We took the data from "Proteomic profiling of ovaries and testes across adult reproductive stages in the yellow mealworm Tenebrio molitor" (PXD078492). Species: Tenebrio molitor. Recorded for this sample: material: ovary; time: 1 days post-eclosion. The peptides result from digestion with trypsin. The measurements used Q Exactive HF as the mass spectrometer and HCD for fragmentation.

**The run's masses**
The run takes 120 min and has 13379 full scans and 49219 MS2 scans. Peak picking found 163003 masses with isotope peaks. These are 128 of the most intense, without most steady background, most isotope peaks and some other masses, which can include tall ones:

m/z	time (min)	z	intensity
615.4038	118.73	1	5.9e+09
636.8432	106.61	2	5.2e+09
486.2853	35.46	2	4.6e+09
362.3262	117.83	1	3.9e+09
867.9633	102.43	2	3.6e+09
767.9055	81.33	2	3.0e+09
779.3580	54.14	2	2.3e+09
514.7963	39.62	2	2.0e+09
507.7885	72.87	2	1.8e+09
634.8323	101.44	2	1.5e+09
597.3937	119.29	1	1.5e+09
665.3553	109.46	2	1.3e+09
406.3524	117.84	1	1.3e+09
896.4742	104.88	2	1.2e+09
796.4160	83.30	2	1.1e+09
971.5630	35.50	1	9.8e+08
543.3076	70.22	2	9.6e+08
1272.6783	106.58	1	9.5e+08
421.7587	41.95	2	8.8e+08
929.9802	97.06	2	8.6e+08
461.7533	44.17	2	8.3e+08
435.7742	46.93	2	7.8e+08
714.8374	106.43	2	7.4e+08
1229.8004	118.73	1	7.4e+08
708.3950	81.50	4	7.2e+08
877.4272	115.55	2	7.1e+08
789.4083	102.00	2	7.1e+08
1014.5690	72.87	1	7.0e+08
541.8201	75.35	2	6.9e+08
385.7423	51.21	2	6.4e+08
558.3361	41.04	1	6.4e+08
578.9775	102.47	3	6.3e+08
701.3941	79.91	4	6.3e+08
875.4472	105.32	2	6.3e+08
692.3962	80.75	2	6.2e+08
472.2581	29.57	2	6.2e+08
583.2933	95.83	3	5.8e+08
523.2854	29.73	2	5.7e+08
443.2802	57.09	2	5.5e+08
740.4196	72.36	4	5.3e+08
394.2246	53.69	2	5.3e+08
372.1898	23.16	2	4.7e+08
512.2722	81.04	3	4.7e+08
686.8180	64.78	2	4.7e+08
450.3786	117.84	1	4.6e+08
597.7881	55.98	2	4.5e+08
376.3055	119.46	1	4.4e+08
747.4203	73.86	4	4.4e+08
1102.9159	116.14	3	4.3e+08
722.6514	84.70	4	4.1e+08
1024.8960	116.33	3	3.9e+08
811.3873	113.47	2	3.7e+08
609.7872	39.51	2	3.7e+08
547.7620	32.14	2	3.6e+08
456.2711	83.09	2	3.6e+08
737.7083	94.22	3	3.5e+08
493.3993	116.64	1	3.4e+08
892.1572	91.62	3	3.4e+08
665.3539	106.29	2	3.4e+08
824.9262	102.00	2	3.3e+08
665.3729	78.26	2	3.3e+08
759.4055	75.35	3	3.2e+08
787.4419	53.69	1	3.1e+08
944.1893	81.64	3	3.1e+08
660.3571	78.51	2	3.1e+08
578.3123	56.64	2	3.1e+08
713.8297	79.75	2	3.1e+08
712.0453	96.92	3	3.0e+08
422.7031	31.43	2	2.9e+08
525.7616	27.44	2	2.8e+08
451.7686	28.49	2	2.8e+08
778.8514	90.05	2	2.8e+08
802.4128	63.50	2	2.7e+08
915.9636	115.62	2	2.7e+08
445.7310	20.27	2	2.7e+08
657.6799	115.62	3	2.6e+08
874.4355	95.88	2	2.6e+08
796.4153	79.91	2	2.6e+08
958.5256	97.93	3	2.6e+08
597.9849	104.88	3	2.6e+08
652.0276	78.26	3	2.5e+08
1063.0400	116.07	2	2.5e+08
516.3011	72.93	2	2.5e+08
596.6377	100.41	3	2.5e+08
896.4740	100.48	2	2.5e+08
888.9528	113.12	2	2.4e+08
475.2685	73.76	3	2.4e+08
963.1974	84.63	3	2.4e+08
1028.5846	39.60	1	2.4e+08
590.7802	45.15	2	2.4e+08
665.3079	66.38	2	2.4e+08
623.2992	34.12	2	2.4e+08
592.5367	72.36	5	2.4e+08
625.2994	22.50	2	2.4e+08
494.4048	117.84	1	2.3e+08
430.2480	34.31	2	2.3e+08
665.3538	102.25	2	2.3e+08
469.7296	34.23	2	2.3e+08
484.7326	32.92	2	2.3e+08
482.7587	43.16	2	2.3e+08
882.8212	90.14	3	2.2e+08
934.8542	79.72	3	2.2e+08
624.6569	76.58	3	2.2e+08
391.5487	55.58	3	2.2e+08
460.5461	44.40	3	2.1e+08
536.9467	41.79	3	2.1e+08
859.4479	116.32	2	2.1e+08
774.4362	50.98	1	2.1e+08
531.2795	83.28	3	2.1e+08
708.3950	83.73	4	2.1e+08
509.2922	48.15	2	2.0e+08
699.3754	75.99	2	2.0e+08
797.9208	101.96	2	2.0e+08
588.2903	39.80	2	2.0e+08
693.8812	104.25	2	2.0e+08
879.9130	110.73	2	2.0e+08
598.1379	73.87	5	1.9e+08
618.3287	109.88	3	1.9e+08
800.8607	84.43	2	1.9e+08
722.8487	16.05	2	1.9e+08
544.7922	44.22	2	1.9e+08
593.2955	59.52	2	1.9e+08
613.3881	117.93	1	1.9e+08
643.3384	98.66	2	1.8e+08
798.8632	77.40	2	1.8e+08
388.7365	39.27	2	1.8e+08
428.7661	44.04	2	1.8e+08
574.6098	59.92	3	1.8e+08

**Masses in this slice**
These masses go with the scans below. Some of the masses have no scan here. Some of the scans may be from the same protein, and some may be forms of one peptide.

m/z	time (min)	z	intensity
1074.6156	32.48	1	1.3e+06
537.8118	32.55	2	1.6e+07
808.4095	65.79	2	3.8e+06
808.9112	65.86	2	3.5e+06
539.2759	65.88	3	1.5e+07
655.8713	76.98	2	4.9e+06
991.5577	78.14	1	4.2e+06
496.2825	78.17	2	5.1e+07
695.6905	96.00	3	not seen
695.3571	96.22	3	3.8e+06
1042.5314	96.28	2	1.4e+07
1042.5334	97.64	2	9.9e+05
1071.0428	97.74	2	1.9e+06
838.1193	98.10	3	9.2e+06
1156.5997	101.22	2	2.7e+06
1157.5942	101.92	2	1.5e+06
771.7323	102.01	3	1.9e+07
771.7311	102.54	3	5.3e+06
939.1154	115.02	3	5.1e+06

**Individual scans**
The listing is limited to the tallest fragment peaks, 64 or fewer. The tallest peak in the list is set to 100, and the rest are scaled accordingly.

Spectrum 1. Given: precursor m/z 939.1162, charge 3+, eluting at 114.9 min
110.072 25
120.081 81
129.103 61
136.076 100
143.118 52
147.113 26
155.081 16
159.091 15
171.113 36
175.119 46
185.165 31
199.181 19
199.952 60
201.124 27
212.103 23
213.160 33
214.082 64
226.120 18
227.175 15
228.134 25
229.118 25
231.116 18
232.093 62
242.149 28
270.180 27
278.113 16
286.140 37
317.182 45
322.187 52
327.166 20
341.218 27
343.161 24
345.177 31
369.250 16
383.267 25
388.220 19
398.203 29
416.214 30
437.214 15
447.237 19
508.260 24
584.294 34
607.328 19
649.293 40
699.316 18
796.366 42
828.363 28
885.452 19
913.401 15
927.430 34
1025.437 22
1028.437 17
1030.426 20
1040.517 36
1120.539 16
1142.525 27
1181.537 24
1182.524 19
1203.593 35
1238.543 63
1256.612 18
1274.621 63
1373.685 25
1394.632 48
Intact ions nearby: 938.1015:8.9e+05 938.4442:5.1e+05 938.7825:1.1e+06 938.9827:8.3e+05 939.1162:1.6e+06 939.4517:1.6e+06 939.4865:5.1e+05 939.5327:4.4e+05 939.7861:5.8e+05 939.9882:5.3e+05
Matched peaks:
- 147.113: y1 +K
- 447.237: y3 +HY
- 584.294: y4 +H
- 699.316: y5 +D
- 828.363: y6 +E
- 927.430: y7 +V
- 1040.517: y8 +L
- 1274.621: y10 +AY
- 1373.685: y11 +V
- 232.093: b3 +SSG
- 345.177: b4 +L
- 416.214: b5 +A
- 129.103: y1-H2O
- 1256.612: y10-H2O
- 214.082: b3-H2O
- 327.166: b4-H2O
- 398.203: b5-H2O
- 317.182: a4
- 388.220: a5
- 242.149: int GLA
- 286.140: int AVD
- 341.218: int GLAV
- 343.161: int DIN
- 110.072: imm H
- 136.076: imm Y
What it could be:
* SSGLAVDINYEEYVAYLVEDHHYK with an M+1 precursor (confidence 0.98)
Protein: Apolipophorin (GEV33_014302, A0A8J6LD42)

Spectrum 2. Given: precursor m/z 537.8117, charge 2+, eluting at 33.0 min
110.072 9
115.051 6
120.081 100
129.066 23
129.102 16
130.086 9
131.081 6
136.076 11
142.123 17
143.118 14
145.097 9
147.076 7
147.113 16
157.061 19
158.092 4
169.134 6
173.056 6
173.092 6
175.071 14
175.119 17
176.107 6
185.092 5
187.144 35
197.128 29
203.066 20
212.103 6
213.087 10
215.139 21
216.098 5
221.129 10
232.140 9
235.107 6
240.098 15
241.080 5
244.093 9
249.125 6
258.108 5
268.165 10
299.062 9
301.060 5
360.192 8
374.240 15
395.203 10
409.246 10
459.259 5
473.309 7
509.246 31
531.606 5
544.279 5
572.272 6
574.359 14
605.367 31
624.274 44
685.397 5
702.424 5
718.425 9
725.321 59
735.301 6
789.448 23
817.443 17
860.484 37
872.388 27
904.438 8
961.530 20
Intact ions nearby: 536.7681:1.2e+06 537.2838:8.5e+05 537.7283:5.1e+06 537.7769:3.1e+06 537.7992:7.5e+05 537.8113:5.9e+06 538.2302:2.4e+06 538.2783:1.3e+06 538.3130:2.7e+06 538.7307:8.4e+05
Matched peaks:
- 147.113: y1 +K
- 374.240: y3 +NI
- 473.309: y4 +V
- 574.359: y5 +T
- 789.448: y7 +SQ
- 860.484: y8 +A
- 961.530: y9 +T
- 215.139: b2 +IT
- 129.102: y1-H2O
- 130.086: y1-NH3
- 197.128: b2-H2O
- 268.165: b3-H2O
- 187.144: a2
What it could be:
* ITASQTVNIK (confidence 0.99)
Protein: Apolipophorin (GEV33_014302, A0A8J6LD42)

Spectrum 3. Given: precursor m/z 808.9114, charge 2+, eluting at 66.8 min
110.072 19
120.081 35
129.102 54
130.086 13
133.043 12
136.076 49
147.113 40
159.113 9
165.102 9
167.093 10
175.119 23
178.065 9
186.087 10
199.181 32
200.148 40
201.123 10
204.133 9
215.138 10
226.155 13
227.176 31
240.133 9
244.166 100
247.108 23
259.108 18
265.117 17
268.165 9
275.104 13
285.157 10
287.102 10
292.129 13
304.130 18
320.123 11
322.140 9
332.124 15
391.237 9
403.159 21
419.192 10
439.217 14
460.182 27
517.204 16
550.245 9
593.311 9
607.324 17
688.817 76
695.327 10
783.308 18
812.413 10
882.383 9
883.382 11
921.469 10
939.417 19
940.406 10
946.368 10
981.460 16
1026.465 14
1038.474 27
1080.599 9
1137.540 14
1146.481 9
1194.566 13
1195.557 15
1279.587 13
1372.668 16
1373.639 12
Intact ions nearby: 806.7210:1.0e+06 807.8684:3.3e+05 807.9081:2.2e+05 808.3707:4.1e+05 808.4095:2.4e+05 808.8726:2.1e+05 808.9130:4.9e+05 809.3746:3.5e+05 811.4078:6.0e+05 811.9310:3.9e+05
Matched peaks:
- 147.113: y1 +K
- 244.166: y2 +P
- 1026.465: y8
- 695.327: y11²⁺ +VTY
- 227.176: b2 +LI
- 1372.668: b11
- 129.102: y1-H2O
- 130.086: y1-NH3
- 226.155: y2-H2O
- 199.181: a2
- 517.204: int QWSD
- 110.072: imm H
- 136.076: imm Y
What it could be:
* LIVTYHEQWSDPK with an M+1 precursor (confidence 0.60)
* something else (confidence 0.40)
Protein: Apolipophorin (GEV33_014302, A0A8J6LD42), if the peptide is right

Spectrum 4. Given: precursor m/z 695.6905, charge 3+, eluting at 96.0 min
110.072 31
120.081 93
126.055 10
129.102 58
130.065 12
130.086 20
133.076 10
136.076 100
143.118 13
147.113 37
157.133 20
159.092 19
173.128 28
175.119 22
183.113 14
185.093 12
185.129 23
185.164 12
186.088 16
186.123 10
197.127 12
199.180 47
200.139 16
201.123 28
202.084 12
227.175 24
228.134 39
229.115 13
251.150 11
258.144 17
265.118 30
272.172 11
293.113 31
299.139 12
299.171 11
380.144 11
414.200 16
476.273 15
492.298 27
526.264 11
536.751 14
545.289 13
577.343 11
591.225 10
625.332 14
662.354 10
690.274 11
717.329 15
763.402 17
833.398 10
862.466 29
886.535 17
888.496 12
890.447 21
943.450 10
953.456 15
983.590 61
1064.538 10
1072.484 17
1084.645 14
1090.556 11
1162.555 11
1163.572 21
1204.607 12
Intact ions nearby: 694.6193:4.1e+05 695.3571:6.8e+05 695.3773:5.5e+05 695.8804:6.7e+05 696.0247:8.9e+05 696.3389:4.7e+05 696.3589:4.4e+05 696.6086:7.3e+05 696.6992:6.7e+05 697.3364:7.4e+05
Matched peaks:
- 147.113: y1 +K
- 886.535: y8
- 983.590: y9 +P
- 492.298: y9²⁺
- 1084.645: y10 +T
- 293.113: b2 +YE
- 380.144: b3 +S
- 129.102: y1-H2O
- 130.086: y1-NH3
- 265.118: a2
- 526.264: int PSNVQ
- 625.332: int PSNVQV
- 136.076: imm Y
What it could be:
* YESAASYEVTPSNVQVLVK with an M+1 precursor (confidence 0.90)
Protein: Apolipophorin (GEV33_014302, A0A8J6LD42)

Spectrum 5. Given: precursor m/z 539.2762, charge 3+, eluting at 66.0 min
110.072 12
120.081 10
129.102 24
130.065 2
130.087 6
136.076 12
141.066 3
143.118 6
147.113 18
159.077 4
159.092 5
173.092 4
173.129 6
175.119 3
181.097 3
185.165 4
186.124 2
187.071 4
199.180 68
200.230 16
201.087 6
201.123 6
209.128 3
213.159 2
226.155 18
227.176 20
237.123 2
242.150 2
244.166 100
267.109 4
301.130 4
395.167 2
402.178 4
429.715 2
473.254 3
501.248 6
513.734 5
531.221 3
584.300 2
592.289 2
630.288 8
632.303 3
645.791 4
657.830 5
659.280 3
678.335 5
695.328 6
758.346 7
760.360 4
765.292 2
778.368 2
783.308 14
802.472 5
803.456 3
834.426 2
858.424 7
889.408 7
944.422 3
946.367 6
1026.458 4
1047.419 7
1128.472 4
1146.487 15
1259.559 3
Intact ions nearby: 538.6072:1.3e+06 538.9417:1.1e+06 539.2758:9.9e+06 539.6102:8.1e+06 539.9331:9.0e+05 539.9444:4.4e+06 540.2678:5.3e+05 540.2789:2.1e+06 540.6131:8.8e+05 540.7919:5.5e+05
Matched peaks:
- 147.113: y1 +K
- 244.166: y2 +P
- 632.303: y5 +WSD
- 760.360: y6 +Q
- 889.408: y7 +E
- 1026.458: y8 +H
- 513.734: y8²⁺
- 645.791: y10²⁺ +TY
- 695.328: y11²⁺ +V
- 227.176: b2 +LI
- 129.102: y1-H2O
- 130.087: y1-NH3
- 226.155: y2-H2O
- 199.180: a2
- 173.129: int VT-CO
- 185.165: int IV-CO
- 201.123: int VT
- 213.159: int IV
- 267.109: int HE
- 301.130: int YH
- 395.167: int HEQ
- 402.178: int TYH
- 501.248: int VTYH
- 531.221: int TYHE
- 110.072: imm H
- 136.076: imm Y
- 159.092: imm W
What it could be:
* LIVTYHEQWSDPK (confidence 0.99)
Protein: Apolipophorin (GEV33_014302, A0A8J6LD42)

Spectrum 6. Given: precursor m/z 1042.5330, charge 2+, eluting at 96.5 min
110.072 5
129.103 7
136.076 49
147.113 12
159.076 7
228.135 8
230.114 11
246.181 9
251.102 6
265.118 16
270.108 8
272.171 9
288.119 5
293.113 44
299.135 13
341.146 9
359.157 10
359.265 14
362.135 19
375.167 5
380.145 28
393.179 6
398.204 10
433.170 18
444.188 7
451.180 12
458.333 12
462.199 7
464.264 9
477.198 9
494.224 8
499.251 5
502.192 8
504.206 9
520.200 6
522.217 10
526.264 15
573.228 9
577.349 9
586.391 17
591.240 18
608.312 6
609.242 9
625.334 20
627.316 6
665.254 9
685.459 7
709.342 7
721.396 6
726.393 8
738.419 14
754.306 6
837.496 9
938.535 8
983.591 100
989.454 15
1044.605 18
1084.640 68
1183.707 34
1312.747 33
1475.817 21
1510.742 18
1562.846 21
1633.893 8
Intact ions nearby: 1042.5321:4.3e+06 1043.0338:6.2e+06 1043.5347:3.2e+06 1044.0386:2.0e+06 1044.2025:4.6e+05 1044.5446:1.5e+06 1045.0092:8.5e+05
Matched peaks:
- 147.113: y1 +K
- 246.181: y2 +V
- 359.265: y3 +L
- 458.333: y4 +V
- 586.391: y5 +Q
- 685.459: y6 +V
- 983.591: y9 +PSN
- 1084.640: y10 +T
- 1183.707: y11 +V
- 1312.747: y12 +E
- 1475.817: y13 +Y
- 738.419: y13²⁺
- 1562.846: y14 +S
- 1633.893: y15 +A
- 293.113: b2 +YE
- 380.145: b3 +S
- 451.180: b4 +A
- 522.217: b5 +A
- 609.242: b6 +S
- 129.103: y1-H2O
- 362.135: b3-H2O
- 433.170: b4-H2O
- 504.206: b5-H2O
- 591.240: b6-H2O
- 754.306: b7-H2O
- 265.118: a2
- 494.224: a5
- 159.076: int SA
- 228.135: int VQ
- 230.114: int SAA
- 251.102: int SY
- 270.108: int ESA-H2O
- 288.119: int ESA
- 299.135: int PSN
- 359.157: int ESAA
- 393.179: int AASY
- 398.204: int PSNV
- 526.264: int PSNVQ
- 625.334: int PSNVQV
- 136.076: imm Y
What it could be:
* YESAASYEVTPSNVQVLVK (confidence 0.99)
Protein: Apolipophorin (GEV33_014302, A0A8J6LD42)

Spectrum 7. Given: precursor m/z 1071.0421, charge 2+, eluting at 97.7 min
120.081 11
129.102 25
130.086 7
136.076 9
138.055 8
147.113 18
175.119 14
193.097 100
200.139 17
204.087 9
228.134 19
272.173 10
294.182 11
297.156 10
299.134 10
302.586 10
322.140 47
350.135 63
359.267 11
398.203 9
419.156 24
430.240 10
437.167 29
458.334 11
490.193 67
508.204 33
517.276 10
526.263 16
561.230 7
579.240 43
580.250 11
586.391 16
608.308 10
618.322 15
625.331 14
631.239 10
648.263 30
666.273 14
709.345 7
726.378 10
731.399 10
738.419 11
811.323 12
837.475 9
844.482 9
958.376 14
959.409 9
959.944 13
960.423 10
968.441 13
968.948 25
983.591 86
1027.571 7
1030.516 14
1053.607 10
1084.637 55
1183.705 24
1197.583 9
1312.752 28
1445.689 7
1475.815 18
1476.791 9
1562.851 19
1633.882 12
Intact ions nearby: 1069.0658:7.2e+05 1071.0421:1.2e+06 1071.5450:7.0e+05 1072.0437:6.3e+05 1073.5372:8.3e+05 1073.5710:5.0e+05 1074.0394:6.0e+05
Compared with scan 6, this peptide measures about 57.02 Da heavier. Recurring here: that scan's y5, y9, y10, y11, y12, y13, y14 and y15. Shifted by that mass: scan 6's b2 to 350.135, b3 to 437.167, b4 to 508.204, b5 to 579.240, b6 to 666.273.
Matched peaks:
- 147.113: y1 +K
- 359.267: y3 +LV
- 458.334: y4 +V
- 586.391: y5 +Q
- 983.591: y9
- 1084.637: y10 +T
- 1183.705: y11 +V
- 1312.752: y12 +E
- 1475.815: y13 +Y
- 1562.851: y14 +S
- 1633.882: y15 +A
- 350.135: b2 +[Carbamidomethyl]-YE
- 437.167: b3 +S
- 508.204: b4 +A
- 579.240: b5 +A
- 666.273: b6 +S
- 958.376: b8 +YE
- 129.102: y1-H2O
- 130.086: y1-NH3
- 419.156: b3-H2O
- 490.193: b4-H2O
- 561.230: b5-H2O
- 648.263: b6-H2O
- 811.323: b7-H2O
- 193.097: a1
- 322.140: a2
- 200.139: int VQ-CO
- 228.134: int VQ
- 299.134: int PSN
- 398.203: int PSNV
- 526.263: int PSNVQ
- 625.331: int PSNVQV
- 136.076: imm Y
What it could be:
* [Carbamidomethyl]-YESAASYEVTPSNVQVLVK (confidence 0.65)
* YE[Carbamidomethyl]SAASYEVTPSNVQVLVK (confidence 0.10)
* something else (confidence 0.25)
The peaks do not settle the modification site.
Protein: Apolipophorin (GEV33_014302, A0A8J6LD42), if the peptide is right

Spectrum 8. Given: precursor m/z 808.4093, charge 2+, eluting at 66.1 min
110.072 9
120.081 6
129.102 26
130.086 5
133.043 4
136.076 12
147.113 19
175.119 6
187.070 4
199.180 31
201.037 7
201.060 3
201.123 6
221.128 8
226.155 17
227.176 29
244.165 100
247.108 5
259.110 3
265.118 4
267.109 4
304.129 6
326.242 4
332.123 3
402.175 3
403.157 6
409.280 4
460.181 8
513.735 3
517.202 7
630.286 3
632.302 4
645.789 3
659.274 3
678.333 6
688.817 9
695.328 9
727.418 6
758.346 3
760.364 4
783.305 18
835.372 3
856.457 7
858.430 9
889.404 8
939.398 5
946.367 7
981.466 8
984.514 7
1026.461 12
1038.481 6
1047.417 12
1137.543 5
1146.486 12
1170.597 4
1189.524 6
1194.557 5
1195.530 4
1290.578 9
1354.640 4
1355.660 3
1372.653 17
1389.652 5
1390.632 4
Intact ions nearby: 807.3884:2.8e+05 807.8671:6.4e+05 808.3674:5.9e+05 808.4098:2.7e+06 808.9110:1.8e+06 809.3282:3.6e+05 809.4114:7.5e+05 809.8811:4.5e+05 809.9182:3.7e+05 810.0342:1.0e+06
Same neutral mass as scan 5, at another charge and at about the same time. Shared peaks include scan 5's y2, y5, y6, y7, y8, y8²⁺, y10²⁺ and y11²⁺.
Matched peaks:
- 147.113: y1 +K
- 244.165: y2 +P
- 632.302: y5 +WSD
- 760.364: y6 +Q
- 889.404: y7 +E
- 1026.461: y8 +H
- 513.735: y8²⁺
- 1189.524: y9 +Y
- 1290.578: y10 +T
- 645.789: y10²⁺
- 1389.652: y11 +V
- 695.328: y11²⁺
- 227.176: b2 +LI
- 326.242: b3 +V
- 727.418: b6 +TYH
- 856.457: b7 +E
- 984.514: b8 +Q
- 1170.597: b9 +W
- 1372.653: b11 +SD
- 129.102: y1-H2O
- 130.086: y1-NH3
- 226.155: y2-H2O
- 409.280: b4-H2O
- 1354.640: b11-H2O
- 199.180: a2
- 201.123: int VT
- 247.108: int TY-H2O
- 265.118: int TY
- 267.109: int HE
- 402.175: int TYH
- 517.202: int QWSD
- 110.072: imm H
- 136.076: imm Y
What it could be:
* LIVTYHEQWSDPK (confidence 0.99)
Protein: Apolipophorin (GEV33_014302, A0A8J6LD42)

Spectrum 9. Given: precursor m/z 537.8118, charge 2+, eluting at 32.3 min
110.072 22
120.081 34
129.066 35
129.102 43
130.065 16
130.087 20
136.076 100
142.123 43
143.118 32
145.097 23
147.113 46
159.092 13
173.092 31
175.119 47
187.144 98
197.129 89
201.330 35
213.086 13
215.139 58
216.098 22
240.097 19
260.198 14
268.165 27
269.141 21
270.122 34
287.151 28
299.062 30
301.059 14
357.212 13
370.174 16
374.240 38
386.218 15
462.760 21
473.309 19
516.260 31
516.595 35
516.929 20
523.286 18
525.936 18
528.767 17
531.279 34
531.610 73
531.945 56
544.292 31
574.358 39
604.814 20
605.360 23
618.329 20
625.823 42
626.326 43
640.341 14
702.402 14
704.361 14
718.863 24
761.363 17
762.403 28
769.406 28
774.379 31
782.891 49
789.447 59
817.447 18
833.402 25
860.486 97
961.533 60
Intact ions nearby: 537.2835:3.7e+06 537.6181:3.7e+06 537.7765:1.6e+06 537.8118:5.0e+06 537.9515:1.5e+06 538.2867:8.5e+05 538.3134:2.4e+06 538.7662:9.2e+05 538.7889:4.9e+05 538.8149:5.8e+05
The same precursor as scan 2. Shared peaks include scan 2's b2, y1, y3, y4, y5, y7, y8 and y9.
Matched peaks:
- 147.113: y1 +K
- 260.198: y2 +I
- 374.240: y3 +N
- 473.309: y4 +V
- 574.358: y5 +T
- 789.447: y7 +SQ
- 860.486: y8 +A
- 961.533: y9 +T
- 215.139: b2 +IT
- 129.102: y1-H2O
- 130.087: y1-NH3
- 357.212: y3-NH3
- 197.129: b2-H2O
- 268.165: b3-H2O
- 187.144: a2
What it could be:
* ITASQTVNIK (confidence 0.99)
Protein: Apolipophorin (GEV33_014302, A0A8J6LD42)

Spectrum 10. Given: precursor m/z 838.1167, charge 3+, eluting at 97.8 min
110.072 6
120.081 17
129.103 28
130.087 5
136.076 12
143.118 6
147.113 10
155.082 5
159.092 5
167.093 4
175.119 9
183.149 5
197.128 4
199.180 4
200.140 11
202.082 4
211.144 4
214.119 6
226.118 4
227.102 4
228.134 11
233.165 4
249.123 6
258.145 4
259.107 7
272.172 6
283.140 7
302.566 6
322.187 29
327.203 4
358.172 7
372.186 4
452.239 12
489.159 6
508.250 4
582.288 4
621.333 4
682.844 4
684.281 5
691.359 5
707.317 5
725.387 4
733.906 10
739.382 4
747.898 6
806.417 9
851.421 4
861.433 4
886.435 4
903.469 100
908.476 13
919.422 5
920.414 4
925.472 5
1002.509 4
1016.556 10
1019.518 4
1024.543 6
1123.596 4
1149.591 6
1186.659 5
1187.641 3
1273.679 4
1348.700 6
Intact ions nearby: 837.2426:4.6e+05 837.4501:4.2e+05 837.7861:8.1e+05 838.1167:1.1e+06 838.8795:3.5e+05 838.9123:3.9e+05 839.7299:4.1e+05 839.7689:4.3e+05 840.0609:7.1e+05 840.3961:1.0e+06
Matched peaks:
- 175.119: y1 +R
- 322.187: y2 +F
- 508.250: y4 +AD
- 621.333: y5 +I
- 806.417: y7 +GQ
- 903.469: y8 +P
- 452.239: y8²⁺
- 1016.556: y9 +I
- 1186.659: y11 +GL
- 1273.679: y12 +S
- 358.172: b3 +KDN
- 925.472: b8
- 1024.543: b9 +V
- 691.359: b13²⁺
- 747.898: b14²⁺ +L
- 886.435: y8-NH3
- 226.118: b2-H2O
- 227.102: b2-NH3
- 682.844: b13-NH3²⁺
- 739.382: b14-NH3²⁺
- 155.082: int PG
- 183.149: int IP-CO
- 202.082: int NS
- 211.144: int IP
- 214.119: int VN
- 258.145: int SGL
- 283.140: int PGQ
- 372.186: int NSGL
- 582.288: int PGQIAD
- 120.081: imm F
What it could be:
* KDNPNDKLVVNSGLIPGQIADFR with an M+2 precursor (confidence 0.99)
Protein: Apolipophorin (GEV33_014302, A0A8J6LD42)

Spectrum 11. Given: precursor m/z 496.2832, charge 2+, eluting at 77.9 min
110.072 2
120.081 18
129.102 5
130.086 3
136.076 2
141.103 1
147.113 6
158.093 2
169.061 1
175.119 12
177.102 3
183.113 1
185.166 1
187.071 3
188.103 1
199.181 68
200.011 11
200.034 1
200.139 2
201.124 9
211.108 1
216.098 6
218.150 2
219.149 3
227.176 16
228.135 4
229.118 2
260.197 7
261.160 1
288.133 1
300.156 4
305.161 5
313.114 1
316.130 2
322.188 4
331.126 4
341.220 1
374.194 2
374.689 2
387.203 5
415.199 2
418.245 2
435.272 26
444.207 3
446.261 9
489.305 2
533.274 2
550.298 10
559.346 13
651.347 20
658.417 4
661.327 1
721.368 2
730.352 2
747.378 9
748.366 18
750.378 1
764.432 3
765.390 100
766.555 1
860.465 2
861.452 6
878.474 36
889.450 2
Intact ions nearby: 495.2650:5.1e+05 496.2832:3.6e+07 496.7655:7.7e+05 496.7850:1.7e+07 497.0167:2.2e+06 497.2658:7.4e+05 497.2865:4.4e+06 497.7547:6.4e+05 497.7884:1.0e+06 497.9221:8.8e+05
Matched peaks:
- 175.119: y1 +R
- 322.188: y2 +F
- 435.272: y3 +L
- 550.298: y4 +D
- 651.347: y5 +T
- 765.390: y6 +N
- 878.474: y7 +L
- 227.176: b2 +IL
- 341.220: b3 +N
- 158.093: y1-NH3
- 305.161: y2-NH3
- 418.245: y3-NH3
- 533.274: y4-NH3
- 747.378: y6-H2O
- 748.366: y6-NH3
- 374.194: y6-H2O²⁺
- 374.689: y6-NH3²⁺
- 860.465: y7-H2O
- 861.452: y7-NH3
- 199.181: a2
- 188.103: int NT-CO
- 200.139: int LN-CO
- 201.124: int DL-CO
- 216.098: int NT
- 228.135: int LN
- 229.118: int DL
- 261.160: int LF
- 313.114: int NTD-H2O
- 331.126: int NTD
- 444.207: int LNTD
- 120.081: imm F
What it could be:
* ILNTDLFR (confidence 0.99)
Protein: Apolipophorin (GEV33_014302, A0A8J6LD42)

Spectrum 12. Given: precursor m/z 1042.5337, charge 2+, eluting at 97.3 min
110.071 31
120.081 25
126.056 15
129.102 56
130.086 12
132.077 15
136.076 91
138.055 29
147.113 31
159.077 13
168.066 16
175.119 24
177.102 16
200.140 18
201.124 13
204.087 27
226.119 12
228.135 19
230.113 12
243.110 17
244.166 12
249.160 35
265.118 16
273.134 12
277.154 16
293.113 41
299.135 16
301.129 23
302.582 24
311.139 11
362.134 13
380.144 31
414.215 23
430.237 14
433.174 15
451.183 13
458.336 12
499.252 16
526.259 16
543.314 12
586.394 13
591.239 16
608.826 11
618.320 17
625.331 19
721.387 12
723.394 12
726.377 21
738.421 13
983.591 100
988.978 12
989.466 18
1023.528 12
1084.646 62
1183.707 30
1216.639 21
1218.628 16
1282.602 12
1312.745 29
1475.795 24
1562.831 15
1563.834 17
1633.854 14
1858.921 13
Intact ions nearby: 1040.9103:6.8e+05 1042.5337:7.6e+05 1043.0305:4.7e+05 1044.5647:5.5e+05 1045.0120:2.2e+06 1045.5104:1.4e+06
The same precursor as scan 6. Recurring here: scan 6's y5, y9, y10, y11, y12, y13, y13²⁺ and y14.
Matched peaks:
- 147.113: y1 +K
- 458.336: y4 +VLV
- 586.394: y5 +Q
- 983.591: y9
- 1084.646: y10 +T
- 1183.707: y11 +V
- 1312.745: y12 +E
- 1475.795: y13 +Y
- 738.421: y13²⁺
- 1562.831: y14 +S
- 1633.854: y15 +A
- 293.113: b2 +YE
- 380.144: b3 +S
- 451.183: b4 +A
- 129.102: y1-H2O
- 130.086: y1-NH3
- 362.134: b3-H2O
- 433.174: b4-H2O
- 591.239: b6-H2O
- 265.118: a2
- 159.077: int SA
- 200.140: int VQ-CO
- 201.124: int VT
- 228.135: int VQ
- 230.113: int SAA
- 299.135: int PSN
- 526.259: int PSNVQ
- 625.331: int PSNVQV
- 136.076: imm Y
- 1563.834: y14 iso1
What it could be:
* YESAASYEVTPSNVQVLVK (confidence 0.99)
Protein: Apolipophorin (GEV33_014302, A0A8J6LD42)

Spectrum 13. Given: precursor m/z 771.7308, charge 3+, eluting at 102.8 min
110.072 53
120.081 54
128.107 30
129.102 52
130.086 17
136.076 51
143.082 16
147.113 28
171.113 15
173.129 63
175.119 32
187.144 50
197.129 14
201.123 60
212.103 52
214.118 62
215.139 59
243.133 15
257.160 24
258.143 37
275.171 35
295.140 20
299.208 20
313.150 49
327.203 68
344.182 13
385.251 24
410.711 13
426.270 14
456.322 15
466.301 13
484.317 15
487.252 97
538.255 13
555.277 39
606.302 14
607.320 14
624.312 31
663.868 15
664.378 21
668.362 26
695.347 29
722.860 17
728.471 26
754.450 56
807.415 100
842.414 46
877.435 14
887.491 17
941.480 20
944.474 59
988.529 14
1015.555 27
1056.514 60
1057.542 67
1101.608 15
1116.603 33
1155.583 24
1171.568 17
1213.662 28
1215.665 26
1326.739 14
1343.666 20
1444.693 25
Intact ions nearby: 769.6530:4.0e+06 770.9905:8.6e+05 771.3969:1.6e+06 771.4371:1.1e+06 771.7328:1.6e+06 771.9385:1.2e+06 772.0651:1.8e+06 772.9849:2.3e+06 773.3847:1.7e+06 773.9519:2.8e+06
Matched peaks:
- 147.113: y1 +K
- 275.171: y2 +Q
- 487.252: y4 +PD
- 624.312: y5 +H
- 695.347: y6 +A
- 842.414: y7 +F
- 941.480: y8 +V
- 1056.514: y9 +D
- 1155.583: y10 +V
- 1343.666: y12 +ST
- 1444.693: y13 +T
- 722.860: y13²⁺
- 201.123: b2 +VT
- 129.102: y1-H2O
- 130.086: y1-NH3
- 257.160: y2-H2O
- 258.143: y2-NH3
- 606.302: y5-H2O
- 173.129: a2
- 295.140: int TPN-H2O
- 313.150: int TPN
- 344.182: int TLE
- 555.277: int PNTLE
- 668.362: int PNTLEI
- 110.072: imm H
- 120.081: imm F
What it could be:
* VTPNTLEITSTVDVFAHPDQK with an M+1 precursor (confidence 0.98)
Protein: Apolipophorin (GEV33_014302, A0A8J6LD42)

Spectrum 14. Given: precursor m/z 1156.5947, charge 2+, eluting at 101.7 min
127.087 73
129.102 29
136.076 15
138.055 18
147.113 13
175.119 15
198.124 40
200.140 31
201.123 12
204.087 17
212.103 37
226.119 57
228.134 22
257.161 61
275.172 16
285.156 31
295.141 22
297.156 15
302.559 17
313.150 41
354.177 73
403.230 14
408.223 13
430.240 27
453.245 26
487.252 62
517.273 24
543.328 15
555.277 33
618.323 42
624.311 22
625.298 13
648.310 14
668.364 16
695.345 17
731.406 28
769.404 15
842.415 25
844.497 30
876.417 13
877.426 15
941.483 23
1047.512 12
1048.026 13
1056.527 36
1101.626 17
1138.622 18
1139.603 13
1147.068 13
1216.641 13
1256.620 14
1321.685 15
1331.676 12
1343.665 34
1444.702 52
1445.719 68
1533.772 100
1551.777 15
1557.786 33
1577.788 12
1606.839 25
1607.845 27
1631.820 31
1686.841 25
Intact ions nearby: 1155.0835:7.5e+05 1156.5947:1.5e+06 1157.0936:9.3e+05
Matched peaks:
- 147.113: y1 +K
- 275.172: y2 +Q
- 487.252: y4 +PD
- 624.311: y5 +H
- 695.345: y6 +A
- 842.415: y7 +F
- 941.483: y8 +V
- 1256.620: y11 +TVD
- 1343.665: y12 +S
- 1444.702: y13 +T
- 1557.786: y14 +I
- 1686.841: y15 +E
- 201.123: b2 +VT
- 129.102: y1-H2O
- 257.161: y2-H2O
- 1047.512: y19-H2O²⁺
- 1048.026: y19-NH3²⁺
- 1139.603: b11-H2O
- 295.141: int TPN-H2O
- 313.150: int TPN
- 555.277: int PNTLE
- 668.364: int PNTLEI
What it could be:
* VTPNTLEITSTVDVFAHPDQK (confidence 0.99)
Protein: Apolipophorin (GEV33_014302, A0A8J6LD42)

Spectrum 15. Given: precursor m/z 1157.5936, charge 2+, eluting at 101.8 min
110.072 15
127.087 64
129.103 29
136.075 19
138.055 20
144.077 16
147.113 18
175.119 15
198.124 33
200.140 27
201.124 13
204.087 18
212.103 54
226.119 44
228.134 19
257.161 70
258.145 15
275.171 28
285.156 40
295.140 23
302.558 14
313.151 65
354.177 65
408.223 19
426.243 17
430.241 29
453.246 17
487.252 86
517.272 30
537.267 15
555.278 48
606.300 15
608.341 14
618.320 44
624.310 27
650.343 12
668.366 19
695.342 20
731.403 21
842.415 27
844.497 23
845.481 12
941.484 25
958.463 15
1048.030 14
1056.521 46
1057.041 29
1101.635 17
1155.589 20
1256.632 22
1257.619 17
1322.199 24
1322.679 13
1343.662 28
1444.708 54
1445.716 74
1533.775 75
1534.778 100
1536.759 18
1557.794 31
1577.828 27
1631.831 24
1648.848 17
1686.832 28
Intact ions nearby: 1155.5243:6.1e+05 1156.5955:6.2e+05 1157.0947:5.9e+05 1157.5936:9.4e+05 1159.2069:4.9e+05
Matched peaks:
- 147.113: y1 +K
- 275.171: y2 +Q
- 487.252: y4 +PD
- 624.310: y5 +H
- 695.342: y6 +A
- 842.415: y7 +F
- 941.484: y8 +V
- 1056.521: y9 +D
- 1155.589: y10 +V
- 1256.632: y11 +T
- 1343.662: y12 +S
- 1444.708: y13 +T
- 1557.794: y14 +I
- 1686.832: y15 +E
- 201.124: b2 +VT
- 129.103: y1-H2O
- 257.161: y2-H2O
- 258.145: y2-NH3
- 606.300: y5-H2O
- 1048.030: y19-NH3²⁺
- 608.341: b6-H2O
- 295.140: int TPN-H2O
- 313.151: int TPN
- 555.278: int PNTLE
- 668.366: int PNTLEI
- 110.072: imm H
- 1445.716: y13 iso1
What it could be:
* VTPNTLEITSTVDVFAHPDQK with an M+2 precursor (confidence 0.99)
Protein: Apolipophorin (GEV33_014302, A0A8J6LD42)

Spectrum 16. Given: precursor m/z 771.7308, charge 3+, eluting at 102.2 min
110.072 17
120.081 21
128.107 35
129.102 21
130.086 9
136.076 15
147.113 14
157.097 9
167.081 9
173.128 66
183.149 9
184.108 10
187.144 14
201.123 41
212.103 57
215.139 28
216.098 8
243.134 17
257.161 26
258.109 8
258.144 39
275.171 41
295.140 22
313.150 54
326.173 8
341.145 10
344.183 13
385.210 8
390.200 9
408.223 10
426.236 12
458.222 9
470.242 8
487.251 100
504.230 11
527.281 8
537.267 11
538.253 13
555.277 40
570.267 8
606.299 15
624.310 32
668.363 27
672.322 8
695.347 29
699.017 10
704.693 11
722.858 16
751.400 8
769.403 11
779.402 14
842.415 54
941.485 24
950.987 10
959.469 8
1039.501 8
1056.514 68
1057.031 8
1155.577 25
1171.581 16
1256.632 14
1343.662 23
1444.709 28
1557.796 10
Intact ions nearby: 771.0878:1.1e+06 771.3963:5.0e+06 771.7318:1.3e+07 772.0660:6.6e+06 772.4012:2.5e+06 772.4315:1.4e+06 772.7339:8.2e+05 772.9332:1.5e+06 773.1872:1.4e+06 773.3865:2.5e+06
Matched peaks:
- 147.113: y1 +K
- 275.171: y2 +Q
- 390.200: y3 +D
- 487.251: y4 +P
- 624.310: y5 +H
- 695.347: y6 +A
- 842.415: y7 +F
- 941.485: y8 +V
- 1056.514: y9 +D
- 1155.577: y10 +V
- 1256.632: y11 +T
- 1343.662: y12 +S
- 1444.709: y13 +T
- 722.858: y13²⁺
- 1557.796: y14 +I
- 779.402: y14²⁺
- 950.987: y17²⁺ +TLE
- 704.693: y19³⁺ +PN
- 201.123: b2 +VT
- 129.102: y1-H2O
- 130.086: y1-NH3
- 257.161: y2-H2O
- 258.144: y2-NH3
- 606.299: y5-H2O
- 173.128: a2
- 184.108: int PN-CO
- 187.144: int TL-CO
- 212.103: int PN
- 215.139: int TL
- 216.098: int NT
- 243.134: int LE
- 295.140: int TPN-H2O
- 313.150: int TPN
- 326.173: int TLE-H2O
- 341.145: int PDQ
- 344.183: int TLE
- 426.236: int PNTL
- 458.222: int NTLE
- 555.277: int PNTLE
- 668.363: int PNTLEI
- 110.072: imm H
- 120.081: imm F
What it could be:
* VTPNTLEITSTVDVFAHPDQK with an M+1 precursor (confidence 0.95)
Protein: Apolipophorin (GEV33_014302, A0A8J6LD42)

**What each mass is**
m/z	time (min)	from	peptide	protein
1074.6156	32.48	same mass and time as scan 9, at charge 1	ITASQTVNIK	Apolipophorin (A0A8J6LD42)
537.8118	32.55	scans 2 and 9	ITASQTVNIK	Apolipophorin (A0A8J6LD42)
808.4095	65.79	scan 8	LIVTYHEQWSDPK	Apolipophorin (A0A8J6LD42)
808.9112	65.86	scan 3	LIVTYHEQWSDPK with an M+1 precursor (uncertain)	Apolipophorin (A0A8J6LD42), if the peptide is right
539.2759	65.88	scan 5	LIVTYHEQWSDPK	Apolipophorin (A0A8J6LD42)
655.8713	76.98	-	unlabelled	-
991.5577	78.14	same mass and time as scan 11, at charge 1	ILNTDLFR	Apolipophorin (A0A8J6LD42)
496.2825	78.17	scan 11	ILNTDLFR	Apolipophorin (A0A8J6LD42)
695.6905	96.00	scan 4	YESAASYEVTPSNVQVLVK with an M+1 precursor	Apolipophorin (A0A8J6LD42)
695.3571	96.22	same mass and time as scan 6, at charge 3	YESAASYEVTPSNVQVLVK	Apolipophorin (A0A8J6LD42)
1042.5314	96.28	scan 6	YESAASYEVTPSNVQVLVK	Apolipophorin (A0A8J6LD42)
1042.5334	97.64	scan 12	YESAASYEVTPSNVQVLVK	Apolipophorin (A0A8J6LD42)
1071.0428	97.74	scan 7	[Carbamidomethyl]-YESAASYEVTPSNVQVLVK (uncertain)	Apolipophorin (A0A8J6LD42), if the peptide is right
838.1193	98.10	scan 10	KDNPNDKLVVNSGLIPGQIADFR with an M+2 precursor	Apolipophorin (A0A8J6LD42)
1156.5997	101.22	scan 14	VTPNTLEITSTVDVFAHPDQK	Apolipophorin (A0A8J6LD42)
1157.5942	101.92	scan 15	VTPNTLEITSTVDVFAHPDQK with an M+2 precursor	Apolipophorin (A0A8J6LD42)
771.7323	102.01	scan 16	VTPNTLEITSTVDVFAHPDQK with an M+1 precursor	Apolipophorin (A0A8J6LD42)
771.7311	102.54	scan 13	VTPNTLEITSTVDVFAHPDQK with an M+1 precursor	Apolipophorin (A0A8J6LD42)
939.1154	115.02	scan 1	SSGLAVDINYEEYVAYLVEDHHYK with an M+1 precursor	Apolipophorin (A0A8J6LD42)

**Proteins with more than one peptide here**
- Scans 1, 2, 4, 5, 6, 8, 9, 10, 11, 12, 13, 14, 15 and 16: 7 peptides of Apolipophorin (GEV33_014302, A0A8J6LD42). These scans cover residues 2213-2246, 2251-2284, 2298-2324 and 2369-2391 of its 3355 residues. Scans 3 and 7 may belong here too.